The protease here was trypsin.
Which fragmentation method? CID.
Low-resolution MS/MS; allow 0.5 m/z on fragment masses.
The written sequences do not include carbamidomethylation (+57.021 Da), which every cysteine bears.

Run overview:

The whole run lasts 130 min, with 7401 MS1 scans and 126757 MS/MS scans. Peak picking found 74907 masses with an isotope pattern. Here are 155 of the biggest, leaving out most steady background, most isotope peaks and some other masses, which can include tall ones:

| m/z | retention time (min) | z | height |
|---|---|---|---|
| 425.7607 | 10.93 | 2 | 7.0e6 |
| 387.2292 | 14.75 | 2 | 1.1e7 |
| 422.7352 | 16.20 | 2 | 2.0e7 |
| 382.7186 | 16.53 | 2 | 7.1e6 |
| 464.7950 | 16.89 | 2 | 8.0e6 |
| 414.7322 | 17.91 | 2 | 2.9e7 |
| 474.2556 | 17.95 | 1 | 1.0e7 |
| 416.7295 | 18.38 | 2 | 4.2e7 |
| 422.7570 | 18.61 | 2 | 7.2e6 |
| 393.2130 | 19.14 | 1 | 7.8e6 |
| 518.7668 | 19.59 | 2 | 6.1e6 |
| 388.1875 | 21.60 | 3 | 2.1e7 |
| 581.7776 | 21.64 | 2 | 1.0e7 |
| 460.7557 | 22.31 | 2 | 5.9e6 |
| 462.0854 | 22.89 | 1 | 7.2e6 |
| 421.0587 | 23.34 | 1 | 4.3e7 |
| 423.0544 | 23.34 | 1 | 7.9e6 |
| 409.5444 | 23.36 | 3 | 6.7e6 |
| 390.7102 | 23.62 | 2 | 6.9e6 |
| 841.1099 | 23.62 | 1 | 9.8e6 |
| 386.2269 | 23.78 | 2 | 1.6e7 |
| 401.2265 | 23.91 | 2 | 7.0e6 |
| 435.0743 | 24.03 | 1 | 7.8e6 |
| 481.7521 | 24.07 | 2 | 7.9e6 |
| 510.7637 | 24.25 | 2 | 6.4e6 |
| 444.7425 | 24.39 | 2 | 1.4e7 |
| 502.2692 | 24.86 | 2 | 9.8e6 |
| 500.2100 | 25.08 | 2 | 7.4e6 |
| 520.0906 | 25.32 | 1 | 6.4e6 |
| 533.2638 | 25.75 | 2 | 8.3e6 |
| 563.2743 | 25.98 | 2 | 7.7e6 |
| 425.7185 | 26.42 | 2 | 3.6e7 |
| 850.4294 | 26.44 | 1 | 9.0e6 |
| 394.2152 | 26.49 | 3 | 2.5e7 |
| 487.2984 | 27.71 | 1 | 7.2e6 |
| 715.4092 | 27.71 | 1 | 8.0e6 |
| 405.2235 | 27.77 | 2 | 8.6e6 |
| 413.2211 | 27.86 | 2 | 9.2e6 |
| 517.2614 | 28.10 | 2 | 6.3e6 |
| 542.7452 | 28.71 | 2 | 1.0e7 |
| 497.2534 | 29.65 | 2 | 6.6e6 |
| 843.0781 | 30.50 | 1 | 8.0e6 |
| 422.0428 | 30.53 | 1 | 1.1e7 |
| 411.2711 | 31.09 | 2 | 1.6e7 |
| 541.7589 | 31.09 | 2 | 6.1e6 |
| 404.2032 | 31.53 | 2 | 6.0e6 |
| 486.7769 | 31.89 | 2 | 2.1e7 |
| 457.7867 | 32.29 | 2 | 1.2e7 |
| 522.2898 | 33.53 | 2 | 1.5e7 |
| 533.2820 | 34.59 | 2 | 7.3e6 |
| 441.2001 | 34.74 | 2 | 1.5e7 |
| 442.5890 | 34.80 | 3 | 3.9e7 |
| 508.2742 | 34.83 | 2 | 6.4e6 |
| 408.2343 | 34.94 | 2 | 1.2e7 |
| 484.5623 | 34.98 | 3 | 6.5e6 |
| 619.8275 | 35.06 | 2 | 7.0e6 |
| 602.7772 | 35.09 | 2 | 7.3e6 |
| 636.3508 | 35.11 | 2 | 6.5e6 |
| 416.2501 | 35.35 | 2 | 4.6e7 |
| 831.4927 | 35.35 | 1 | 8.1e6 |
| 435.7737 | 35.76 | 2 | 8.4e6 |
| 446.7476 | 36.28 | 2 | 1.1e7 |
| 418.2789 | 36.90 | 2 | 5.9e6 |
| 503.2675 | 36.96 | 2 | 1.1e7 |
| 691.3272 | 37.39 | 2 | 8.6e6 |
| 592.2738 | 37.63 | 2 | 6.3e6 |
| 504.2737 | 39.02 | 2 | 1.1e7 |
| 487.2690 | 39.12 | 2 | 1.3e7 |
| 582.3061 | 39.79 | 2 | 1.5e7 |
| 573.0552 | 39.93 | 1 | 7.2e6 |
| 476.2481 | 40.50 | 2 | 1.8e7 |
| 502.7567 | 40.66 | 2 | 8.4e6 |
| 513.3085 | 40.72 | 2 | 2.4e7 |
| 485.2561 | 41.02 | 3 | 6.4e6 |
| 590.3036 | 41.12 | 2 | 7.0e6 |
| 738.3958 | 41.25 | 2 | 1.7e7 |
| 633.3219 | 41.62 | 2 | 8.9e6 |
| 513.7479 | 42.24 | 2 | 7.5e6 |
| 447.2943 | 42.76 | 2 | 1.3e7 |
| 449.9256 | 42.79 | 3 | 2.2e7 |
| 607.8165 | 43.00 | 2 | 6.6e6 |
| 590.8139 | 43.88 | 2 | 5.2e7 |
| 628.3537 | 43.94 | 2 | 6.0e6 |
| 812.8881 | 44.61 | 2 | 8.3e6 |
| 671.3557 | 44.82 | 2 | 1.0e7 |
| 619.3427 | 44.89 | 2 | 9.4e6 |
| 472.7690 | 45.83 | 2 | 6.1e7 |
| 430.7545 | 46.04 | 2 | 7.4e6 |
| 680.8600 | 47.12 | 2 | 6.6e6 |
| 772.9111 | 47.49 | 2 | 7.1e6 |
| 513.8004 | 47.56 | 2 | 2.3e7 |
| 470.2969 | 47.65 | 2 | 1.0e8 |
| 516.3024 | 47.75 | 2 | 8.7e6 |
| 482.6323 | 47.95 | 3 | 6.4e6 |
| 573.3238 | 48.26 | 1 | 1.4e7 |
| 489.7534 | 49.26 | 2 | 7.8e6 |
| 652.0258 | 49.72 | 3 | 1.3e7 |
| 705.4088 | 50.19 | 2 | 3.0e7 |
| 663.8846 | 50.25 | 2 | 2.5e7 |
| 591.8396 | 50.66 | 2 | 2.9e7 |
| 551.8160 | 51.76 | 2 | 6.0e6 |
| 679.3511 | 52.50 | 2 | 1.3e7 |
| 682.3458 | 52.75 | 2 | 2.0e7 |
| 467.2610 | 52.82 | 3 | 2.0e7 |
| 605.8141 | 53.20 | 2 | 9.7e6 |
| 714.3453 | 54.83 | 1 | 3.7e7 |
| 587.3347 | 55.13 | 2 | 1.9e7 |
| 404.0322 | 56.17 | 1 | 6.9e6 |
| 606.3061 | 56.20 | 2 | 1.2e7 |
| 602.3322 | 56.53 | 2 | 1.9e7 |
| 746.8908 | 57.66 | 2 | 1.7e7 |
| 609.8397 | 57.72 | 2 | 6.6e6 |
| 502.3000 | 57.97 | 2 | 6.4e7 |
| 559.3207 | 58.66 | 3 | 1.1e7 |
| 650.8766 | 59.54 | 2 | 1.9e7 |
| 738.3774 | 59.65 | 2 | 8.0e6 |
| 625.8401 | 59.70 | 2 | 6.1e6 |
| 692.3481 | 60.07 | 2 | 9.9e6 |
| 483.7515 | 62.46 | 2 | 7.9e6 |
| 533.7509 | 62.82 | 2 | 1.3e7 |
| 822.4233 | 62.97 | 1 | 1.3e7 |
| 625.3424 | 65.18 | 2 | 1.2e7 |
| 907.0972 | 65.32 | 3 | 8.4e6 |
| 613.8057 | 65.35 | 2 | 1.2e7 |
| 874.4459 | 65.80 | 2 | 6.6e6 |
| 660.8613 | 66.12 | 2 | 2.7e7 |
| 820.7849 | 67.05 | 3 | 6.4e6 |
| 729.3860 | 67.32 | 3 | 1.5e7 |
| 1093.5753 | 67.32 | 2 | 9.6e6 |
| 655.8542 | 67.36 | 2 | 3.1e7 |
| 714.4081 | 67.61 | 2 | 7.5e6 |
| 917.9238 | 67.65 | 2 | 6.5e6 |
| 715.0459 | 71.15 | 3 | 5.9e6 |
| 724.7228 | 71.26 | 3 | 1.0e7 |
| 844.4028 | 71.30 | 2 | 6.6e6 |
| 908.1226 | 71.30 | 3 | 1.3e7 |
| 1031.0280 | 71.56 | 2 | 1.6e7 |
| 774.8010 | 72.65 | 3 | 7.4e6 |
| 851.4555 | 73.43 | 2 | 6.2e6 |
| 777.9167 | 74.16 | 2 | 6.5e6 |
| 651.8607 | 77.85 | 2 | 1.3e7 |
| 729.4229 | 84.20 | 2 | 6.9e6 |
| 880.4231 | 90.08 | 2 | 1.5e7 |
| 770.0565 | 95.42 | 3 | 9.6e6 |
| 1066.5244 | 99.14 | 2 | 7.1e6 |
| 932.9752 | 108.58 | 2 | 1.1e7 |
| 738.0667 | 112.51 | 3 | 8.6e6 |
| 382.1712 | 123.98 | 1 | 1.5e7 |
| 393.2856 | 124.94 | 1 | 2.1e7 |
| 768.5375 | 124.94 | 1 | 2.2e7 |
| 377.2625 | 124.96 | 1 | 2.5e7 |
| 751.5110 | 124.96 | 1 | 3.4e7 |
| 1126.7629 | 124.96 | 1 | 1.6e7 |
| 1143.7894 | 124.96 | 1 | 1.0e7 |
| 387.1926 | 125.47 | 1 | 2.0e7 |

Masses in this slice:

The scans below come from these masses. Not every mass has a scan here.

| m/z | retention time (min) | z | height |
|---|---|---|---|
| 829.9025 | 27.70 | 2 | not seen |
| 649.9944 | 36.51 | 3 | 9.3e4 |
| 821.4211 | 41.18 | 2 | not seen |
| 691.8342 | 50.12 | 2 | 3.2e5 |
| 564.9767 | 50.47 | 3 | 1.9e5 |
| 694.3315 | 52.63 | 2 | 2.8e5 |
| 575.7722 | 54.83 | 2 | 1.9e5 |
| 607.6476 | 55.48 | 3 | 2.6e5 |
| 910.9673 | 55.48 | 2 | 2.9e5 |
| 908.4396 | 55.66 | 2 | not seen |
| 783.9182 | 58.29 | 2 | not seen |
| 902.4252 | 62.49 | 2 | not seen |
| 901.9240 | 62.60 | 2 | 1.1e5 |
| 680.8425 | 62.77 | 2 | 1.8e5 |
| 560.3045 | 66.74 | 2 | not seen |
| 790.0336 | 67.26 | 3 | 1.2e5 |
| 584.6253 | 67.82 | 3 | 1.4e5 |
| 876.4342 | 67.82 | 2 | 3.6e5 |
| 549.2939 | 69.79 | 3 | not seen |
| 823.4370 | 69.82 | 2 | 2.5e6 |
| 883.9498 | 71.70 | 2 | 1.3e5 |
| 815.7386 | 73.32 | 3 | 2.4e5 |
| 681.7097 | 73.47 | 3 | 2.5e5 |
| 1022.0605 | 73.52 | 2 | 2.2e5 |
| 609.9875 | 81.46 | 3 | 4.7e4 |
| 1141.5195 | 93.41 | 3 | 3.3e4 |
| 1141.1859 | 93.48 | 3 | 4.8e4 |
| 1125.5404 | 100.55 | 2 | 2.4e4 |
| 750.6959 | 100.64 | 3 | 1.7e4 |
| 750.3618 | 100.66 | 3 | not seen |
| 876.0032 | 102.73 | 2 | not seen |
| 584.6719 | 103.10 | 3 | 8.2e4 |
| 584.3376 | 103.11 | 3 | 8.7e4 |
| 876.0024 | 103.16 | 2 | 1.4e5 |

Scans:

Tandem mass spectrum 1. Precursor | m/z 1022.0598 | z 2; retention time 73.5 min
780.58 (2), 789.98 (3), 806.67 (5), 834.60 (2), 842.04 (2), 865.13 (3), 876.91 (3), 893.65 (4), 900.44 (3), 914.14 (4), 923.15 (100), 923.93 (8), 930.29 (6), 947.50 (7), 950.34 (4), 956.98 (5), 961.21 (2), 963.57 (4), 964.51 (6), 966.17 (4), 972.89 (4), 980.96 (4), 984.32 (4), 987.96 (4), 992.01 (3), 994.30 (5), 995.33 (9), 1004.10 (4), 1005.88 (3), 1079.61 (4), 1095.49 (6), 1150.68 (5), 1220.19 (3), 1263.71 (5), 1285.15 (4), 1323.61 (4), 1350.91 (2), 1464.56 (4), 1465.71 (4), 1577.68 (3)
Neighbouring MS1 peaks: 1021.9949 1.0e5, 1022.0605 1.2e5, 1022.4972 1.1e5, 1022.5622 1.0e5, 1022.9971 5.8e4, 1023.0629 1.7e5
Best candidate: VVPGLIGGSADLASSNMTLLK
Conf.: 0.99
Marked peaks:
mz,ion
893.65,y8
923.15,y19^2
947.50,y9-NH3
964.51,y9
1079.61,b12
1150.68,b13
1263.71,y12

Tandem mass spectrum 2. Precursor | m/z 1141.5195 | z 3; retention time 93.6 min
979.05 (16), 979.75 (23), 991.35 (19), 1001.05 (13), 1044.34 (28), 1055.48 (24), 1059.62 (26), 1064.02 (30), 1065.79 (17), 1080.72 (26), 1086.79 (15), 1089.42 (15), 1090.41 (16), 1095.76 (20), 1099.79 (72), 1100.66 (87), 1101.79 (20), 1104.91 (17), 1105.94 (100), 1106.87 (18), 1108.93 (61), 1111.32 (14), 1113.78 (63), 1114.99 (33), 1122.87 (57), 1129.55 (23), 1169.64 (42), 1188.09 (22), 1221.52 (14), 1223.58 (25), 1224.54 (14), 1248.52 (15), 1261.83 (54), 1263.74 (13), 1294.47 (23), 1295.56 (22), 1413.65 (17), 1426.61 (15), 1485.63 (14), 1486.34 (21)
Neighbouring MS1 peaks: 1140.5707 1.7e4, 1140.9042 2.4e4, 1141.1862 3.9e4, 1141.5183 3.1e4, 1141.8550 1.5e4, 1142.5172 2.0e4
Best candidate: FGPYFCQPIIAGLGQDDEPFICTMDCIGAK at M+2
Conf.: 0.60
Other candidates: another sequence or form (prob. 0.40)
Marked peaks:
mz,ion
979.05,y17^2
1055.48,y9
1064.02,y19^2
1099.79,y20^2
1223.58,b10
1224.54,b10+i
1263.74,b22^2
1294.47,b11
1295.56,b11+i

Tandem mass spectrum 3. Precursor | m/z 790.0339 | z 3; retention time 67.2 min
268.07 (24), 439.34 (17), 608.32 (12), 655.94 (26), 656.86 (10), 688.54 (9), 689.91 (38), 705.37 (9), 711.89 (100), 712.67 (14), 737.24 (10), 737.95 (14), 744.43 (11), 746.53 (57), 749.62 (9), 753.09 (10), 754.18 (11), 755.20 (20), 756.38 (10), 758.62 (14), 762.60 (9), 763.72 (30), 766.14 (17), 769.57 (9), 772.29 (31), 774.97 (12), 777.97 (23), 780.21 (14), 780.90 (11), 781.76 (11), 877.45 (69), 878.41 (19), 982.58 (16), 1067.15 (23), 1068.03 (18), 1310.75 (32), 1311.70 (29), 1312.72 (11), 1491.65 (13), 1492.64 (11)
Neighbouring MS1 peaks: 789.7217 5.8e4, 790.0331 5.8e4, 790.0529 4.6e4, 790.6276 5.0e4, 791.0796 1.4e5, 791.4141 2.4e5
Best candidate: EQFPGANDFGSEVIPGATSTGMR
Conf.: 0.60
Other candidates: another sequence or form (prob. 0.40)
Marked peaks:
mz,ion
439.34,y9^2
689.91,b13^2
705.37,y7-H2O
737.24,b14-H2O^2
744.43,b7
746.53,b14^2
755.20,y15^2
780.21,y8
877.45,y9
878.41,y9+i
982.58,y20^2
1491.65,b14
1492.64,b14+i

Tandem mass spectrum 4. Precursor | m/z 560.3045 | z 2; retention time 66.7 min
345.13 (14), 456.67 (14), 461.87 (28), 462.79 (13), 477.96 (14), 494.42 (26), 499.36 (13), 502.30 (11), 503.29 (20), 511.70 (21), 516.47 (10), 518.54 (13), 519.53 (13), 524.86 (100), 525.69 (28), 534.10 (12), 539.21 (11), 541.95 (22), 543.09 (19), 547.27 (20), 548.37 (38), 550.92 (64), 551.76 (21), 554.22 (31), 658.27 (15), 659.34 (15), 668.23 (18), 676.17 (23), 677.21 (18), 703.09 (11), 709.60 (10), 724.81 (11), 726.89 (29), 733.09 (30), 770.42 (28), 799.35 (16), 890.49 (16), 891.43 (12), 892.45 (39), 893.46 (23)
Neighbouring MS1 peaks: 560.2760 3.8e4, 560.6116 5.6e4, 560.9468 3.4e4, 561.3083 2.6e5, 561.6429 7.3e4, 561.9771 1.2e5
Best candidate: not identified

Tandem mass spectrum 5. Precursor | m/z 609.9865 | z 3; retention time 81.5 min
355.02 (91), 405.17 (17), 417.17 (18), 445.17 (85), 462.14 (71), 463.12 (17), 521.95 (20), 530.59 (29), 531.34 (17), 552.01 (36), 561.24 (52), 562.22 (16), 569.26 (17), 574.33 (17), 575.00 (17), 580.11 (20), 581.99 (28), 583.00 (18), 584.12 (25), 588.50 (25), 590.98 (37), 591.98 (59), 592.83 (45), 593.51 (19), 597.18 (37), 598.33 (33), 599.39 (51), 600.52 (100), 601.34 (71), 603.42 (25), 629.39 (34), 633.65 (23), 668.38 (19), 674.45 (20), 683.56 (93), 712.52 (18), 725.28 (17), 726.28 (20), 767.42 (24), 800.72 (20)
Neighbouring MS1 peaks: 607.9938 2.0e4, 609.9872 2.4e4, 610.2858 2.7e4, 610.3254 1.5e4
Best candidate: NIDVLLVEQEIVGDDR at M+1
Conf.: 0.85
Other candidates: another sequence or form (prob. 0.15)
Marked peaks:
mz,ion
405.17,y3
462.14,y4
463.12,y4+i
530.59,y9^2
561.24,y5
562.22,y5+i
580.11,y10^2
668.38,b6
674.45,y6 or b12-H2O^2
683.56,b12^2
767.42,b7
800.72,y14^2

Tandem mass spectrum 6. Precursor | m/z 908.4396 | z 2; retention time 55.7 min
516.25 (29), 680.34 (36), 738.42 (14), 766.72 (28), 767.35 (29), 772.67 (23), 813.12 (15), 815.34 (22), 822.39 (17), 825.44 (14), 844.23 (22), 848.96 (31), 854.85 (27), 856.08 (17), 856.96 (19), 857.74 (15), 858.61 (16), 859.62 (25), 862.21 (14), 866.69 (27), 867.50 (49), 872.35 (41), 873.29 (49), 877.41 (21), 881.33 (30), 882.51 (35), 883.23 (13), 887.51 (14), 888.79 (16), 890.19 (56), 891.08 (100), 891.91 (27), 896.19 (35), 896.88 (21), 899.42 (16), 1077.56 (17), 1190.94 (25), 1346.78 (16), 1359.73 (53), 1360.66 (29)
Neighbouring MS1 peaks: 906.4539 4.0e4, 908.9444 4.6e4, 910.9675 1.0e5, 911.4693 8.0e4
Best candidate: LETIPGSSESPSDPFPR
Conf.: 0.55
Other candidates: another sequence or form (prob. 0.45)
Marked peaks:
mz,ion
516.25,y4
680.34,b7-H2O or y13^2
767.35,b8-H2O
815.34,y7
899.42,parent-H2O^2
1359.73,y13
1360.66,y13+i

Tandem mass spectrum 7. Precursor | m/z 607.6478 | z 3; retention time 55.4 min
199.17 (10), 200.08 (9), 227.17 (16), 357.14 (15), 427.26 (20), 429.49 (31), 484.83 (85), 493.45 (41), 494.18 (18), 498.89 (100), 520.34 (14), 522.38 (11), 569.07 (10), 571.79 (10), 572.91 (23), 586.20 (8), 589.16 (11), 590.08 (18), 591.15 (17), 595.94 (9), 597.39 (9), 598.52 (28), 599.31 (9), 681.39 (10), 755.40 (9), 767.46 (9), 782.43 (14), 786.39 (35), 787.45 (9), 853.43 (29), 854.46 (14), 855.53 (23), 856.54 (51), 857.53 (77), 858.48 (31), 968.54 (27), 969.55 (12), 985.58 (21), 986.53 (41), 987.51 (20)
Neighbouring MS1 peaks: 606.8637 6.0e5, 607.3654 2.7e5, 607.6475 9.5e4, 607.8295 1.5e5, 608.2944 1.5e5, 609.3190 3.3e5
Best candidate: AIGAAQAAGAAPDAYYALR
Conf.: 0.60
Other candidates: another sequence or form (prob. 0.40)
Marked peaks:
mz,ion
427.26,b11^2
484.83,y8^2
520.34,y9^2
522.38,y4
569.07,b14^2
767.46,b17^2
782.43,b10
853.43,b11
854.46,b11+i
968.54,y8
969.55,y8+i

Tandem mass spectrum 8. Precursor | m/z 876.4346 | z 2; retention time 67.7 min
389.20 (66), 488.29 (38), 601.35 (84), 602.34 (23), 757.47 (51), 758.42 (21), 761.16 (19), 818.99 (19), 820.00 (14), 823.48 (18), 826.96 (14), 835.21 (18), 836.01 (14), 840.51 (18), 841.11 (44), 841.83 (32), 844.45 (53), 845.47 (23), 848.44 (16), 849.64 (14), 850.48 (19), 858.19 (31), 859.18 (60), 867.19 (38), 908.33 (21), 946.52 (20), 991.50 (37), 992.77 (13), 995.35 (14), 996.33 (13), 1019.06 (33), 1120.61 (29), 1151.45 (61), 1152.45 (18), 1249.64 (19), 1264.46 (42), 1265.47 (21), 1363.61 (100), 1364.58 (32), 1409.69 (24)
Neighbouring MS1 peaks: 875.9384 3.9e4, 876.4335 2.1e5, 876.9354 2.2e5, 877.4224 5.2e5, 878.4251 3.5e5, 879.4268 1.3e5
Best candidate: AAEACEEFSGVLVTLR
Conf.: 0.99
Marked peaks:
mz,ion
389.20,y3
488.29,y4
601.35,y5
602.34,y5+i
757.47,y7
758.42,y7+i
761.16,b7
841.11,y15^2
844.45,y8
845.47,y8+i
867.19,parent-H2O^2
908.33,b8
991.50,y9
995.35,b9
1120.61,y10
1151.45,b11
1152.45,b11+i
1249.64,y11
1264.46,b12
1265.47,b12+i
1363.61,b13
1364.58,b13+i
1409.69,y12

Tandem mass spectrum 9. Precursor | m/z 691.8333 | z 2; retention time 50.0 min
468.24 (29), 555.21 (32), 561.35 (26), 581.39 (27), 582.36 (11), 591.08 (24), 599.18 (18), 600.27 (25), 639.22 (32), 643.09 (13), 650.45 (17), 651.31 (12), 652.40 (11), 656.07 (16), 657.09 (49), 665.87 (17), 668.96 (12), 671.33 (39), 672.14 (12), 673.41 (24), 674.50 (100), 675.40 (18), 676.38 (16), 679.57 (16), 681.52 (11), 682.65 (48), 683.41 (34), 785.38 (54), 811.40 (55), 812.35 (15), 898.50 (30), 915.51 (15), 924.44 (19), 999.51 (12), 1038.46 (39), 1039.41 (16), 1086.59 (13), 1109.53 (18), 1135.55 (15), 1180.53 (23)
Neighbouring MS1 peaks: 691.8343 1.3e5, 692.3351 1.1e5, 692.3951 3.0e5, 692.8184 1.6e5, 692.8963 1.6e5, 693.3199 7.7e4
Best candidate: AMAANLDDLGYTK
Conf.: 0.99
Marked peaks:
mz,ion
468.24,y4
555.21,y10^2 or b6-NH3
581.39,y5
582.36,y5+i
591.08,y11^2
682.65,parent-H2O^2
811.40,y7
812.35,y7+i
915.51,b9
924.44,y8
1038.46,y9
1039.41,y9+i
1109.53,y10
1135.55,b11
1180.53,y11

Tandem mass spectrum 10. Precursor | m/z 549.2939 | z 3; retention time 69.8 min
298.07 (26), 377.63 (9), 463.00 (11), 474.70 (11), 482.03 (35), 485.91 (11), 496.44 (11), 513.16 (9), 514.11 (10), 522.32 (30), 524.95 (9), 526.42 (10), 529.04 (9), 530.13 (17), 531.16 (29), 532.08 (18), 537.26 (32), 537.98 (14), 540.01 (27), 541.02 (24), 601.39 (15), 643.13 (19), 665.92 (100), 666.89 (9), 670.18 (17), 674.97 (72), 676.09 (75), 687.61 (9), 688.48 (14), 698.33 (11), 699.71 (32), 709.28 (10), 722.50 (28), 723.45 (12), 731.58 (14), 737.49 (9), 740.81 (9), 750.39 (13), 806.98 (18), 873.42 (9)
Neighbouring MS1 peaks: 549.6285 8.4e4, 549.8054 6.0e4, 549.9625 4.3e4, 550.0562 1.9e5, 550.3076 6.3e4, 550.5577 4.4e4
Best candidate: AIIPTSDPETVFDIK
Conf.: 0.99
Marked peaks:
mz,ion
298.07,b3
463.00,b9^2
474.70,y8^2
496.44,b5
522.32,y4
665.92,y12-H2O^2
674.97,y12^2
698.33,b7
722.50,y6
723.45,y6+i
731.58,y13^2
750.39,b14^2

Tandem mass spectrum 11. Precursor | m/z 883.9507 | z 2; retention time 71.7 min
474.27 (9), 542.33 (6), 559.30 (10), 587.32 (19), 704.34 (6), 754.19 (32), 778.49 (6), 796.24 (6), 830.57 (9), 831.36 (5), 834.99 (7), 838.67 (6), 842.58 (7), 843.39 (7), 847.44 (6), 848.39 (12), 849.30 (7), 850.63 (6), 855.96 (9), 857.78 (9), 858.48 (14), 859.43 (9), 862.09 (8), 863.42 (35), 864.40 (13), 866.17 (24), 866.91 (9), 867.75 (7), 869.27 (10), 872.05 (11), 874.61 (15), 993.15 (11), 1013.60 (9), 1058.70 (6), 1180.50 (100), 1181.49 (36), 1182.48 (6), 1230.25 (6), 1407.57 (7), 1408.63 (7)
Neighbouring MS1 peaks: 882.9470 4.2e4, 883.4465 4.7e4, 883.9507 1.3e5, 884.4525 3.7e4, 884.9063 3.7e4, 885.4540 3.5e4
Best candidate: IFVGGLPSSLTDEEFR
Conf.: 0.90
Marked peaks:
mz,ion
474.27,b5
542.33,y9^2
559.30,a6
587.32,b6
704.34,y13^2
754.19,y14^2
796.24,y6
858.48,b9
859.43,b9+i
1180.50,y10
1181.49,y10+i
1407.57,y13
1408.63,y13+i

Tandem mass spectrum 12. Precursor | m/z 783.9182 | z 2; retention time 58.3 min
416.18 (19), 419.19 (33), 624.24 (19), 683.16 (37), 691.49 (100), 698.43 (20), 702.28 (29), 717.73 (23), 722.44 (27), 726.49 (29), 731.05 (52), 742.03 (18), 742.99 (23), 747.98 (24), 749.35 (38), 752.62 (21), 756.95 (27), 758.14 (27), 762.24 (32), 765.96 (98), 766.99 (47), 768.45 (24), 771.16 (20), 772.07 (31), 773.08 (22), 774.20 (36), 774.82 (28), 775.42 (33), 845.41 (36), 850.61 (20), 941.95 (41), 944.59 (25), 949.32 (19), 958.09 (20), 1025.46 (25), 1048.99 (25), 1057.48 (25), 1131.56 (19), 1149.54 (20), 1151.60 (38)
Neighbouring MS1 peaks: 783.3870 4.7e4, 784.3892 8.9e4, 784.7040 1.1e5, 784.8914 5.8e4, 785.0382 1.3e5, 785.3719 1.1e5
Best candidate: ANPNILVGAMVAGPDK
Conf.: 0.90
Marked peaks:
mz,ion
416.18,y4
691.49,y14^2
722.44,b7
774.82,parent-H2O^2
845.41,y9
850.61,b9
944.59,y10
1057.48,y11
1151.60,b12

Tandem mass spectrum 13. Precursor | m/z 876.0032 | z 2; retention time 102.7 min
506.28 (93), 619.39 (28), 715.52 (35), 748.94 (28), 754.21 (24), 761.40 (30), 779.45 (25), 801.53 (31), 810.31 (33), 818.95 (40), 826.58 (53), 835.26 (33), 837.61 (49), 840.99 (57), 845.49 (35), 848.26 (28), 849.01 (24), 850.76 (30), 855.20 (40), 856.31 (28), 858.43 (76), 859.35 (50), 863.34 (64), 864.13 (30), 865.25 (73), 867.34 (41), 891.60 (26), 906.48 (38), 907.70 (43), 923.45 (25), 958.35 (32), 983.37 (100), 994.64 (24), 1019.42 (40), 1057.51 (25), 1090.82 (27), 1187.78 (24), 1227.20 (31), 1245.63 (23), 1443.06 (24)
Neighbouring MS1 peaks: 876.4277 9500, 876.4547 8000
Best candidate: SFSPLSLLSSILPVYK
Conf.: 0.90
Marked peaks:
mz,ion
506.28,y4
619.39,y5
715.52,y13^2
845.49,b8
867.34,parent-H2O^2
906.48,y8
1019.42,b10 or y9
1245.63,b12

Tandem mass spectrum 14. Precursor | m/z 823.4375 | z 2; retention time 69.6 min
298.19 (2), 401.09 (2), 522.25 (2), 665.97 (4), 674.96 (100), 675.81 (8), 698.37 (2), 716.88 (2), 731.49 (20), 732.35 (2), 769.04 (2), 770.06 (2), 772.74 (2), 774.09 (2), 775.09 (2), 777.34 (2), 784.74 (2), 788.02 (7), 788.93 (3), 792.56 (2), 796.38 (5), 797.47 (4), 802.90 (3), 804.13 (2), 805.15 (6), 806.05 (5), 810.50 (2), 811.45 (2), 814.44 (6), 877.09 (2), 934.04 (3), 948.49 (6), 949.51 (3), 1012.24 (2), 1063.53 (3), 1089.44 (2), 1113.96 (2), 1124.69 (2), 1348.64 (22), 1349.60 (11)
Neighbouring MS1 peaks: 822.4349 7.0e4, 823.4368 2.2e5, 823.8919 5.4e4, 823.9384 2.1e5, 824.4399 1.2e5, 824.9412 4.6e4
Same neutral mass as scan 10, at another charge and at about the same time. Recurring here: scan 10's b7, y4, y12^2 and y13^2.
Best candidate: AIIPTSDPETVFDIK
Conf.: 0.90
Marked peaks:
mz,ion
522.25,y4
665.97,y12-H2O^2
674.96,y12^2
698.37,b7
731.49,y13^2
788.02,y14^2
814.44,parent-H2O^2
948.49,y8
949.51,y8+i
1063.53,y9
1348.64,y12
1349.60,y12+i

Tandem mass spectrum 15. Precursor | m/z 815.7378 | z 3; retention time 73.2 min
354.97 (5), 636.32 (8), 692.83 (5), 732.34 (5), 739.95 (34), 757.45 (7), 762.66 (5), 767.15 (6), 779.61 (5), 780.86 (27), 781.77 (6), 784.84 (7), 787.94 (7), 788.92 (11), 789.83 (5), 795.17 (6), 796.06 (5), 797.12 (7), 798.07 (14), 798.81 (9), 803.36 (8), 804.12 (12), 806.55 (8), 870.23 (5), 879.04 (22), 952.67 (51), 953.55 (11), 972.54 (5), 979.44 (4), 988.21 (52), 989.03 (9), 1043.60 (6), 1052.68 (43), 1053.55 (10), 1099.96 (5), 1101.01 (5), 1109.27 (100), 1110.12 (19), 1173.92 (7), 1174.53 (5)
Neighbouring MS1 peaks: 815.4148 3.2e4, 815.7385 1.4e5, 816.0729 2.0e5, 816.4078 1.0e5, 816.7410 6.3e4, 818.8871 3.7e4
Best candidate: VELEAFENEIATHETTIEELK
Conf.: 0.99
Marked peaks:
mz,ion
636.32,y11^2
692.83,y12^2
732.34,y6
739.95,y19^3
757.45,y13^2
798.07,b14-H2O^2
879.04,y15^2
952.67,y16^2
988.21,y17^2
1052.68,y18^2
1109.27,y19^2
1174.53,b10

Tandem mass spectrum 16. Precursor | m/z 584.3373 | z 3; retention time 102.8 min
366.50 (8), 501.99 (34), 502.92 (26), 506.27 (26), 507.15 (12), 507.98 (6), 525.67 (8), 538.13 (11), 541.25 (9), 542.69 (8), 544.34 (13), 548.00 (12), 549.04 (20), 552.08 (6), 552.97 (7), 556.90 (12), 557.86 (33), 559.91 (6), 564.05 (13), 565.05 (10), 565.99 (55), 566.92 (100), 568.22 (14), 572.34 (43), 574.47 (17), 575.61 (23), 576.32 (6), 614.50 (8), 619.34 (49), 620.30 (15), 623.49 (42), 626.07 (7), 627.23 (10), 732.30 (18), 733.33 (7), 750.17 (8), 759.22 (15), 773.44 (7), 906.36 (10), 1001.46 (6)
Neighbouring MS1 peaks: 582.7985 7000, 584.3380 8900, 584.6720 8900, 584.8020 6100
The same neutral mass as scan 13, in a different charge state and at about the same time. Recurring here: scan 13's y4, y5 and y8.
Best candidate: SFSPLSLLSSILPVYK
Conf.: 0.90
Marked peaks:
mz,ion
506.27,y4
557.86,b11-H2O^2 or y10-H2O^2
566.92,y10^2 or b11^2
614.50,b12-H2O^2
619.34,y5
620.30,y5+i
623.49,b12^2
732.30,b7 or y6
759.22,y14^2
906.36,y8

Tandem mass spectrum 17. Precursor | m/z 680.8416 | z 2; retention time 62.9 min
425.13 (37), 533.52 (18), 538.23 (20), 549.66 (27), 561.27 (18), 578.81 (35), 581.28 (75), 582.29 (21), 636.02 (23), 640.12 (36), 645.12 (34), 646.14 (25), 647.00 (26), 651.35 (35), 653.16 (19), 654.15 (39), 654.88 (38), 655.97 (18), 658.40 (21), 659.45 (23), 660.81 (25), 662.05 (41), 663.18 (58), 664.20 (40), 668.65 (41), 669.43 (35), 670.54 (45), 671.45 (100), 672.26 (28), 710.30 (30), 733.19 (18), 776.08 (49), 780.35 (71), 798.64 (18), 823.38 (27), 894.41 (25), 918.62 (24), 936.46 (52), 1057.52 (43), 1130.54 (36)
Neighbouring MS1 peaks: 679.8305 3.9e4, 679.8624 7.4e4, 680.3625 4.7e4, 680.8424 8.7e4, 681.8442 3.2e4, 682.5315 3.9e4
Best candidate: GFVYALEGVYDK
Conf.: 0.99
Marked peaks:
mz,ion
425.13,y3
538.23,b5
578.81,y10^2
581.28,y5
582.29,y5+i
651.35,b6
710.30,y6
780.35,b7
823.38,y7
894.41,y8
936.46,b9
1057.52,y9

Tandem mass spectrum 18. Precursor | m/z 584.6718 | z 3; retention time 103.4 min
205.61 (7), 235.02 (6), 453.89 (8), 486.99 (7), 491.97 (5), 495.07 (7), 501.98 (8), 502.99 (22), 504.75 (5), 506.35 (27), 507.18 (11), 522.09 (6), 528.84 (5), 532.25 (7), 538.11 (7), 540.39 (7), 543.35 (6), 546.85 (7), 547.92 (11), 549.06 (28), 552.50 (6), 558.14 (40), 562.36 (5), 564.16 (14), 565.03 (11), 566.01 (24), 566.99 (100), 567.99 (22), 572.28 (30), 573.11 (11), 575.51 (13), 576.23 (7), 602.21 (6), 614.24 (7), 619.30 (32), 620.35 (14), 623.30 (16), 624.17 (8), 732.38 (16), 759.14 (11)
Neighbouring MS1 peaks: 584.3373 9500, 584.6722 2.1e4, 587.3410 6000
Best candidate: SFSPLSLLSSILPVYK at M+1
Conf.: 0.80
Other candidates: another sequence or form (prob. 0.20)
Marked peaks:
mz,ion
235.02,b2
453.89,y8^2
506.35,y4
507.18,y4+i
532.25,b5
558.14,b11-H2O^2 or y10-H2O^2
566.99,y10^2 or b11^2
619.30,b6 or y5
623.30,b12^2
732.38,b7 or y6
759.14,y14^2

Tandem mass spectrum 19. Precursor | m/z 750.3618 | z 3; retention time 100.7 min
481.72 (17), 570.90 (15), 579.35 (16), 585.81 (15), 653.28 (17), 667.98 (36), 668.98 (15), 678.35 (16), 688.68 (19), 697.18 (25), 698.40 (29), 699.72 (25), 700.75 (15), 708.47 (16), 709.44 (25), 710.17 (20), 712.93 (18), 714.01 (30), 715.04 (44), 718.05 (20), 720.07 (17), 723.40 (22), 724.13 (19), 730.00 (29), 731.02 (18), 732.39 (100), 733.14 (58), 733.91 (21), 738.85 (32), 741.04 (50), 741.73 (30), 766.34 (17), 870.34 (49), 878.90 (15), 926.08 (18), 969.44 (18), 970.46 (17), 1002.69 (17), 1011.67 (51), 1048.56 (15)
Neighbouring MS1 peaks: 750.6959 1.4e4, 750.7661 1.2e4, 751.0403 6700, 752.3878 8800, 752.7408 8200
Best candidate: NLPSELDDISGWAEDLFTAR
Conf.: 0.60
Other candidates: another sequence or form (prob. 0.40)
Marked peaks:
mz,ion
699.72,b13^2
741.04,y13^2
1002.69,b18^2 or y18-H2O^2
1011.67,y18^2

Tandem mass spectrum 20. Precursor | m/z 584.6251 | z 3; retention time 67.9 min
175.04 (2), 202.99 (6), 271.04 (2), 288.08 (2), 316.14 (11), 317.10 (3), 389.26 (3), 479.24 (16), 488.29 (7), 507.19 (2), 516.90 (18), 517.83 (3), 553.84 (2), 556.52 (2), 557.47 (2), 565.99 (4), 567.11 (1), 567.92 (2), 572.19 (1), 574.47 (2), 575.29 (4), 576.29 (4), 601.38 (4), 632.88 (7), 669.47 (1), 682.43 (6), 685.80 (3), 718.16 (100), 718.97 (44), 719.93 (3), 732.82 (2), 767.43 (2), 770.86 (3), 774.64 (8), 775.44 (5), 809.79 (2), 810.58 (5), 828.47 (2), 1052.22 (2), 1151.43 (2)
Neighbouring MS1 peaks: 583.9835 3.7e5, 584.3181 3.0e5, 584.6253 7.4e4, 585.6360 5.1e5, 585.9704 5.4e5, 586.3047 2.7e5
The same neutral mass as scan 8, at another charge and at about the same time. Shared peaks include that scan's b11, y3, y4 and y5.
Best candidate: AAEACEEFSGVLVTLR
Conf.: 0.90
Marked peaks:
mz,ion
175.04,y1
288.08,y2
389.26,y3
488.29,y4
576.29,b11^2
601.38,y5
632.88,b12^2
732.82,b14^2
1151.43,b11

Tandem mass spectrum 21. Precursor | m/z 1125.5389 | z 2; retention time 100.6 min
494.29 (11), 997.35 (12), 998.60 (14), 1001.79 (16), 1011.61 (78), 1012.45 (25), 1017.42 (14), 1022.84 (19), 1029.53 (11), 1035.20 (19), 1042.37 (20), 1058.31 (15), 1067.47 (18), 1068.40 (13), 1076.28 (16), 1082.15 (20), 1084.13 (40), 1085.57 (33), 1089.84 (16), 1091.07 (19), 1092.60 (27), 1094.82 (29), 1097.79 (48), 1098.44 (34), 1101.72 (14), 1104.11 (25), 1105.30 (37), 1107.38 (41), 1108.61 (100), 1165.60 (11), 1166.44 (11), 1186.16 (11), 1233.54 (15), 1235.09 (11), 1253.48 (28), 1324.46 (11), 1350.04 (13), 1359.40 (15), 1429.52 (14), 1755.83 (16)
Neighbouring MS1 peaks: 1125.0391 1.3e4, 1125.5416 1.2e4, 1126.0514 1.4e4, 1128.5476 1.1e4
Best candidate: NLPSELDDISGWAEDLFTAR at M+1
Conf.: 0.70
Other candidates: another sequence or form (prob. 0.30)
Marked peaks:
mz,ion
494.29,y4
997.35,b9
1011.61,y18^2
1067.47,b10-NH3
1068.40,b10-NH3+i
1108.61,y9
1165.60,y10
1755.83,b16

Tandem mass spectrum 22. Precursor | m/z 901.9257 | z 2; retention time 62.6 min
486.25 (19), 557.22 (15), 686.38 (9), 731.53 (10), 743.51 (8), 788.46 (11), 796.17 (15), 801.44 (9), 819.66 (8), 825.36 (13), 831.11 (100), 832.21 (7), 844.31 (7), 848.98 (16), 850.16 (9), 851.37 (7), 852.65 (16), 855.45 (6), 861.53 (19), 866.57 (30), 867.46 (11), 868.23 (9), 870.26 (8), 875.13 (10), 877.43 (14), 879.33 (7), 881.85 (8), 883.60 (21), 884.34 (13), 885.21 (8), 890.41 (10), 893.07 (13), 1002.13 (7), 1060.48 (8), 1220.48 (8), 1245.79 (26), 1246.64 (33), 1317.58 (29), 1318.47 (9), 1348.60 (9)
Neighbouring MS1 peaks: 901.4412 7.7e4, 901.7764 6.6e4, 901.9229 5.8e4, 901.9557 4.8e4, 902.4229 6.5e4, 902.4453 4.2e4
Best candidate: DLLLQCCVDEAPDVR
Conf.: 0.99
Marked peaks:
mz,ion
486.25,y4
557.22,y5
686.38,y6
731.53,y12^2
743.51,b6
801.44,y7
844.31,y14^2
893.07,parent-H2O^2
1060.48,y9
1220.48,y10
1246.64,b10
1317.58,b11
1318.47,b11+i
1348.60,y11

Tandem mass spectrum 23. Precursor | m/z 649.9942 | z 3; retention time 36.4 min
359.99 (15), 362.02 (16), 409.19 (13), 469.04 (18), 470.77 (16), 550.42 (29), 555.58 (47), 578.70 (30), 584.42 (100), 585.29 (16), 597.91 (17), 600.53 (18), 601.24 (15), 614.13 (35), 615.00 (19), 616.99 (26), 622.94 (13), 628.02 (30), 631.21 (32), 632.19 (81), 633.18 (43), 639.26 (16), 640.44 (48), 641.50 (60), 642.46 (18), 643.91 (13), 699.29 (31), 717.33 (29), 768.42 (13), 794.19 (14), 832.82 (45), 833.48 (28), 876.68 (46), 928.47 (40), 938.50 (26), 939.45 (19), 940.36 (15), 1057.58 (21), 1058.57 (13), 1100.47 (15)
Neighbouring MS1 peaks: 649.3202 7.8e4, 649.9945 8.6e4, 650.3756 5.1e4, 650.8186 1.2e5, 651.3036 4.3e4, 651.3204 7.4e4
Best candidate: VPSPAAAQPADQHATLMSR
Conf.: 0.60
Other candidates: another sequence or form (prob. 0.40)
Marked peaks:
mz,ion
555.58,y16^3
614.13,y11^2
832.82,y16^2
876.68,y17^2

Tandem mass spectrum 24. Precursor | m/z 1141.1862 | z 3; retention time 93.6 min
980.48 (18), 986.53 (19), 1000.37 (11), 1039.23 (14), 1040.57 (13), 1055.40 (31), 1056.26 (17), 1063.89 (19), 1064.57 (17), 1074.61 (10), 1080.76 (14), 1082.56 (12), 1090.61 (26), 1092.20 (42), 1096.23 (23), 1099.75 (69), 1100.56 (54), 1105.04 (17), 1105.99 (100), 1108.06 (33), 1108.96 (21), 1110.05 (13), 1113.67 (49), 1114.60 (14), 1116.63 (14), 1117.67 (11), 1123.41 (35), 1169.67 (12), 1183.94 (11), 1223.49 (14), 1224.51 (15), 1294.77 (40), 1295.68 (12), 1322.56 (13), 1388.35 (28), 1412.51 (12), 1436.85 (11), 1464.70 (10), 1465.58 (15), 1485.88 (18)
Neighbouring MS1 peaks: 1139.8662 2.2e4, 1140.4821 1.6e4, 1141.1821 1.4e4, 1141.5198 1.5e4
Best candidate: FGPYFCQPIIAGLGQDDEPFICTMDCIGAK at M+1
Conf.: 0.60
Other candidates: another sequence or form (prob. 0.40)
Marked peaks:
mz,ion
1055.40,y9
1056.26,y9+i
1063.89,y19^2
1099.75,y20^2
1223.49,b10
1294.77,b11
1295.68,b11+i
1412.51,y12
1464.70,b13

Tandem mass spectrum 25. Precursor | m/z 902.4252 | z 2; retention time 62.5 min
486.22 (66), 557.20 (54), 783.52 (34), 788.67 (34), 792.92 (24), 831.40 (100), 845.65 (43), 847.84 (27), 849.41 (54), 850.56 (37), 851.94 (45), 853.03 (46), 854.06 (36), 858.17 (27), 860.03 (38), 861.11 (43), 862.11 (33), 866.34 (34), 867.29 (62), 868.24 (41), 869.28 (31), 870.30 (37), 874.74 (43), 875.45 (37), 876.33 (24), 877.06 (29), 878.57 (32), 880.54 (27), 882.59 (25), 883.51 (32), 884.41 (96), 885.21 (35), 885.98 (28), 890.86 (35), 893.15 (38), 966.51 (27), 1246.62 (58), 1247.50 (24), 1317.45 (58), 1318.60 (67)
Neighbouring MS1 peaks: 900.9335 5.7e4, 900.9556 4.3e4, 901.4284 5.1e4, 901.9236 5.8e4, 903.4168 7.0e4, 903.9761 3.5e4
Best candidate: unassigned

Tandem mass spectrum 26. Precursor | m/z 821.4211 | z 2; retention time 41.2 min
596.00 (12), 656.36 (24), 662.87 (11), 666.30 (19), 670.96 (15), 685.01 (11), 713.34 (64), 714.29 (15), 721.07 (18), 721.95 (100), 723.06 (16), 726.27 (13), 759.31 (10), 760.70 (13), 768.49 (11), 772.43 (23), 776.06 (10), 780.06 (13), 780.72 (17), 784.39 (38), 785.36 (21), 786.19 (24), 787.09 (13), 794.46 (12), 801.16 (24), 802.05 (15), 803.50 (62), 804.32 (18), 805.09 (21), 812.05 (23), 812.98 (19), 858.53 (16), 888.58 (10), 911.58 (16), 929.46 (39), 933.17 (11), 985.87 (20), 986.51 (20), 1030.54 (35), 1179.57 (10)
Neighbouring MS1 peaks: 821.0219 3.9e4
Best candidate: AQPESVFVAGPQQQR
Conf.: 0.99
Marked peaks:
mz,ion
656.36,y5
713.34,y6
714.29,y6+i
721.95,y13^2
759.31,b7
784.39,y7
785.36,y7+i
858.53,b8
929.46,b9
986.51,b10
1030.54,y9

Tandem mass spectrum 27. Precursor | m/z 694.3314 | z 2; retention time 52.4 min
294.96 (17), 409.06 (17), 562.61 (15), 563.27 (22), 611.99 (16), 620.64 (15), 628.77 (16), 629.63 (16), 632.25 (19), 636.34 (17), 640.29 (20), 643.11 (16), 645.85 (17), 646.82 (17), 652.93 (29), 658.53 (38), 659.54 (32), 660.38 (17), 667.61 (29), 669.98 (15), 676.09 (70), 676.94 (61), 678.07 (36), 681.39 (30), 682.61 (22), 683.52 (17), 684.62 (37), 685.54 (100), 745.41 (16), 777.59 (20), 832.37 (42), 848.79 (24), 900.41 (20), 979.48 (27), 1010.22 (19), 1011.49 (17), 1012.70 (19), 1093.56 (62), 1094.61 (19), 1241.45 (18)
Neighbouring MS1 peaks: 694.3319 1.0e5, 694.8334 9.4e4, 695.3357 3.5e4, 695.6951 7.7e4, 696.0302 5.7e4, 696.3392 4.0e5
Best candidate: MYNFSQEELVK
Conf.: 0.99
Marked peaks:
mz,ion
294.96,b2
409.06,b3
628.77,y10^2
643.11,b5
685.54,parent-H2O^2
745.41,y6
832.37,y7
900.41,b7
979.48,y8
1093.56,y9
1094.61,y9+i
1241.45,b10

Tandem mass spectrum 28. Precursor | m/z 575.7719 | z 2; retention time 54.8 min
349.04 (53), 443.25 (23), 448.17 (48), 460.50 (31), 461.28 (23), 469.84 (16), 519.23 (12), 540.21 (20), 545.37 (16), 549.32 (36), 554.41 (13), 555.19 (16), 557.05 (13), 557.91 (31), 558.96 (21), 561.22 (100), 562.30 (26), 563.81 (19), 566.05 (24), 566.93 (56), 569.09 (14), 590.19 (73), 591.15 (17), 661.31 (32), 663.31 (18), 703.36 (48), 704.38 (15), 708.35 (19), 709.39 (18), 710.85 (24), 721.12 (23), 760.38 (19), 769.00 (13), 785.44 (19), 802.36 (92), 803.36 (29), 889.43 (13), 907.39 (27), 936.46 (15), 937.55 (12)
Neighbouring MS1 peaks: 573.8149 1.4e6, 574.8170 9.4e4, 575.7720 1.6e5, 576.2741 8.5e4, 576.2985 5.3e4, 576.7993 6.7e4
Best candidate: ADANAFLVSDQ
Conf.: 0.99
Marked peaks:
mz,ion
349.04,y3
443.25,b5
448.17,y4
561.22,y5
562.30,y5+i
566.93,parent-H2O^2
590.19,b6
591.15,b6+i
703.36,b7
704.38,b7+i
708.35,y6
785.44,b8-NH3
802.36,b8
803.36,b8+i
889.43,b9

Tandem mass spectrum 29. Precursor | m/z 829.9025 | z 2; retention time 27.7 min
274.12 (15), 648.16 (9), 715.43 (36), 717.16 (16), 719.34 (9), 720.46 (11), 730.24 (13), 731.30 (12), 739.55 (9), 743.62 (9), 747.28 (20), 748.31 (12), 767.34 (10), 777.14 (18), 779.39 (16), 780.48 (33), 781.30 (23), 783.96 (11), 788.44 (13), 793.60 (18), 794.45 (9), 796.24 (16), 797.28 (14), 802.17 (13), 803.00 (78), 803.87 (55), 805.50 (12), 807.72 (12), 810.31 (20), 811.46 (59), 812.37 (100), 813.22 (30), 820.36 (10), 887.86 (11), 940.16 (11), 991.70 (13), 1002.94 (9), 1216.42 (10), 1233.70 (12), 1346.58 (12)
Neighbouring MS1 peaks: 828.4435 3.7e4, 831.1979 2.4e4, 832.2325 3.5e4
Best candidate: AQLIQNSANAQEDEK
Conf.: 0.90
Marked peaks:
mz,ion
648.16,y5
719.34,y6
991.70,y9
1233.70,y11
1346.58,y12

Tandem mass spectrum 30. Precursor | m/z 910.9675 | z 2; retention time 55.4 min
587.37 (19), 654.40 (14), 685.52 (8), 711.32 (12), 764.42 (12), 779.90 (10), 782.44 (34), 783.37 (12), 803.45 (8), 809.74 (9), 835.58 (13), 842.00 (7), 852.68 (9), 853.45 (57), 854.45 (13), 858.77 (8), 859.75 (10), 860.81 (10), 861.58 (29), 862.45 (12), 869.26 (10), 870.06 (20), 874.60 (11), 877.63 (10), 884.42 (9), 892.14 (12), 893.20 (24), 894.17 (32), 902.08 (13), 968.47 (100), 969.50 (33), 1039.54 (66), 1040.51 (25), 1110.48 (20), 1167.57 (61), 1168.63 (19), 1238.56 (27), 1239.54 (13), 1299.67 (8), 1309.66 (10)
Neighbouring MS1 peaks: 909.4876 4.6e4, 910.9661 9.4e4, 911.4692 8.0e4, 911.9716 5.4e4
Best candidate: AIGAAQAAGAAPDAYYALR
Conf.: 0.90
Marked peaks:
mz,ion
654.40,b8
711.32,b9
764.42,b10-H2O
782.44,b10
783.37,b10+i
853.45,b11
854.45,b11+i
902.08,parent-H2O^2
968.47,y8
969.50,y8+i
1039.54,y9
1040.51,y9+i
1110.48,y10
1167.57,y11
1168.63,y11+i
1238.56,y12
1239.54,y12+i
1299.67,b15
1309.66,y13

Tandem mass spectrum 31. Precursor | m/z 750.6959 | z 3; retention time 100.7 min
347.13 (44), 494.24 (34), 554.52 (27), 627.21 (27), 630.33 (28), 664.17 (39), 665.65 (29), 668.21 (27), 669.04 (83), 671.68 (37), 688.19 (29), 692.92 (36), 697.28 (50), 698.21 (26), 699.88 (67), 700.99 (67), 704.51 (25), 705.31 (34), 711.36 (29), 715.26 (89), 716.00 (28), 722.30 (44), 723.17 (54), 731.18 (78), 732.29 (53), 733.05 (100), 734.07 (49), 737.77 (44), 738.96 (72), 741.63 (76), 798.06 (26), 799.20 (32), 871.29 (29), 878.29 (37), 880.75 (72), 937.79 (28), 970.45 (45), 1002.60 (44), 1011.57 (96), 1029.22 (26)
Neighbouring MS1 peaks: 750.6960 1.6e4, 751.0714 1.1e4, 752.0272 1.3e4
Best candidate: NLPSELDDISGWAEDLFTAR at M+1
Conf.: 0.90
Marked peaks:
mz,ion
347.13,y3
494.24,y4
627.21,y11^2
664.17,b12^2
699.88,b13^2
722.30,y6
878.29,b16^2
1002.60,b18^2
1011.57,y18^2
1029.22,b19-H2O^2

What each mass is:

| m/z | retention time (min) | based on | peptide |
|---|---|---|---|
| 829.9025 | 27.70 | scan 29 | AQLIQNSANAQEDEK |
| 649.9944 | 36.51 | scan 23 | VPSPAAAQPADQHATLMSR (uncertain) |
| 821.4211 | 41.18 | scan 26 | AQPESVFVAGPQQQR |
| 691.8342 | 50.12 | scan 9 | AMAANLDDLGYTK |
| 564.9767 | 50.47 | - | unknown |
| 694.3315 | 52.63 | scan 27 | MYNFSQEELVK |
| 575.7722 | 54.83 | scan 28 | ADANAFLVSDQ |
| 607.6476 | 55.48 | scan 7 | AIGAAQAAGAAPDAYYALR (uncertain) |
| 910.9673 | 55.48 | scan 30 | AIGAAQAAGAAPDAYYALR |
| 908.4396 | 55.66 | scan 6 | LETIPGSSESPSDPFPR (uncertain) |
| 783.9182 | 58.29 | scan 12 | ANPNILVGAMVAGPDK |
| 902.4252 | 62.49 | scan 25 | unknown |
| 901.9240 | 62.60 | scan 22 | DLLLQCCVDEAPDVR |
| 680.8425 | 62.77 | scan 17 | GFVYALEGVYDK |
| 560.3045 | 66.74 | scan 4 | unknown |
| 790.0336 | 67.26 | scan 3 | EQFPGANDFGSEVIPGATSTGMR (uncertain) |
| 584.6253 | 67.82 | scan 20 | AAEACEEFSGVLVTLR |
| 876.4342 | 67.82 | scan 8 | AAEACEEFSGVLVTLR |
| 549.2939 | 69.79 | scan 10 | AIIPTSDPETVFDIK |
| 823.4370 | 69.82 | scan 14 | AIIPTSDPETVFDIK |
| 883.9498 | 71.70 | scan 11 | IFVGGLPSSLTDEEFR |
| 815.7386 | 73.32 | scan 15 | VELEAFENEIATHETTIEELK |
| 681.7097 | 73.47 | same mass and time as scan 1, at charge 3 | VVPGLIGGSADLASSNMTLLK |
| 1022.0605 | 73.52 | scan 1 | VVPGLIGGSADLASSNMTLLK |
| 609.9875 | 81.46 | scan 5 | NIDVLLVEQEIVGDDR at M+1 |
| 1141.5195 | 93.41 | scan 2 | FGPYFCQPIIAGLGQDDEPFICTMDCIGAK at M+2 (uncertain) |
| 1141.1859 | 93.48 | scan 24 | FGPYFCQPIIAGLGQDDEPFICTMDCIGAK at M+1 (uncertain) |
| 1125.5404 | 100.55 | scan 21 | NLPSELDDISGWAEDLFTAR at M+1 (uncertain) |
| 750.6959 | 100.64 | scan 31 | NLPSELDDISGWAEDLFTAR at M+1 |
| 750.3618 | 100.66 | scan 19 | NLPSELDDISGWAEDLFTAR (uncertain) |
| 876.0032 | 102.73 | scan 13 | SFSPLSLLSSILPVYK |
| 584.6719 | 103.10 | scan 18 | SFSPLSLLSSILPVYK at M+1 (uncertain) |
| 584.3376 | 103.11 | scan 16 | SFSPLSLLSSILPVYK |
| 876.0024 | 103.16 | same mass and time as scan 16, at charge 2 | SFSPLSLLSSILPVYK |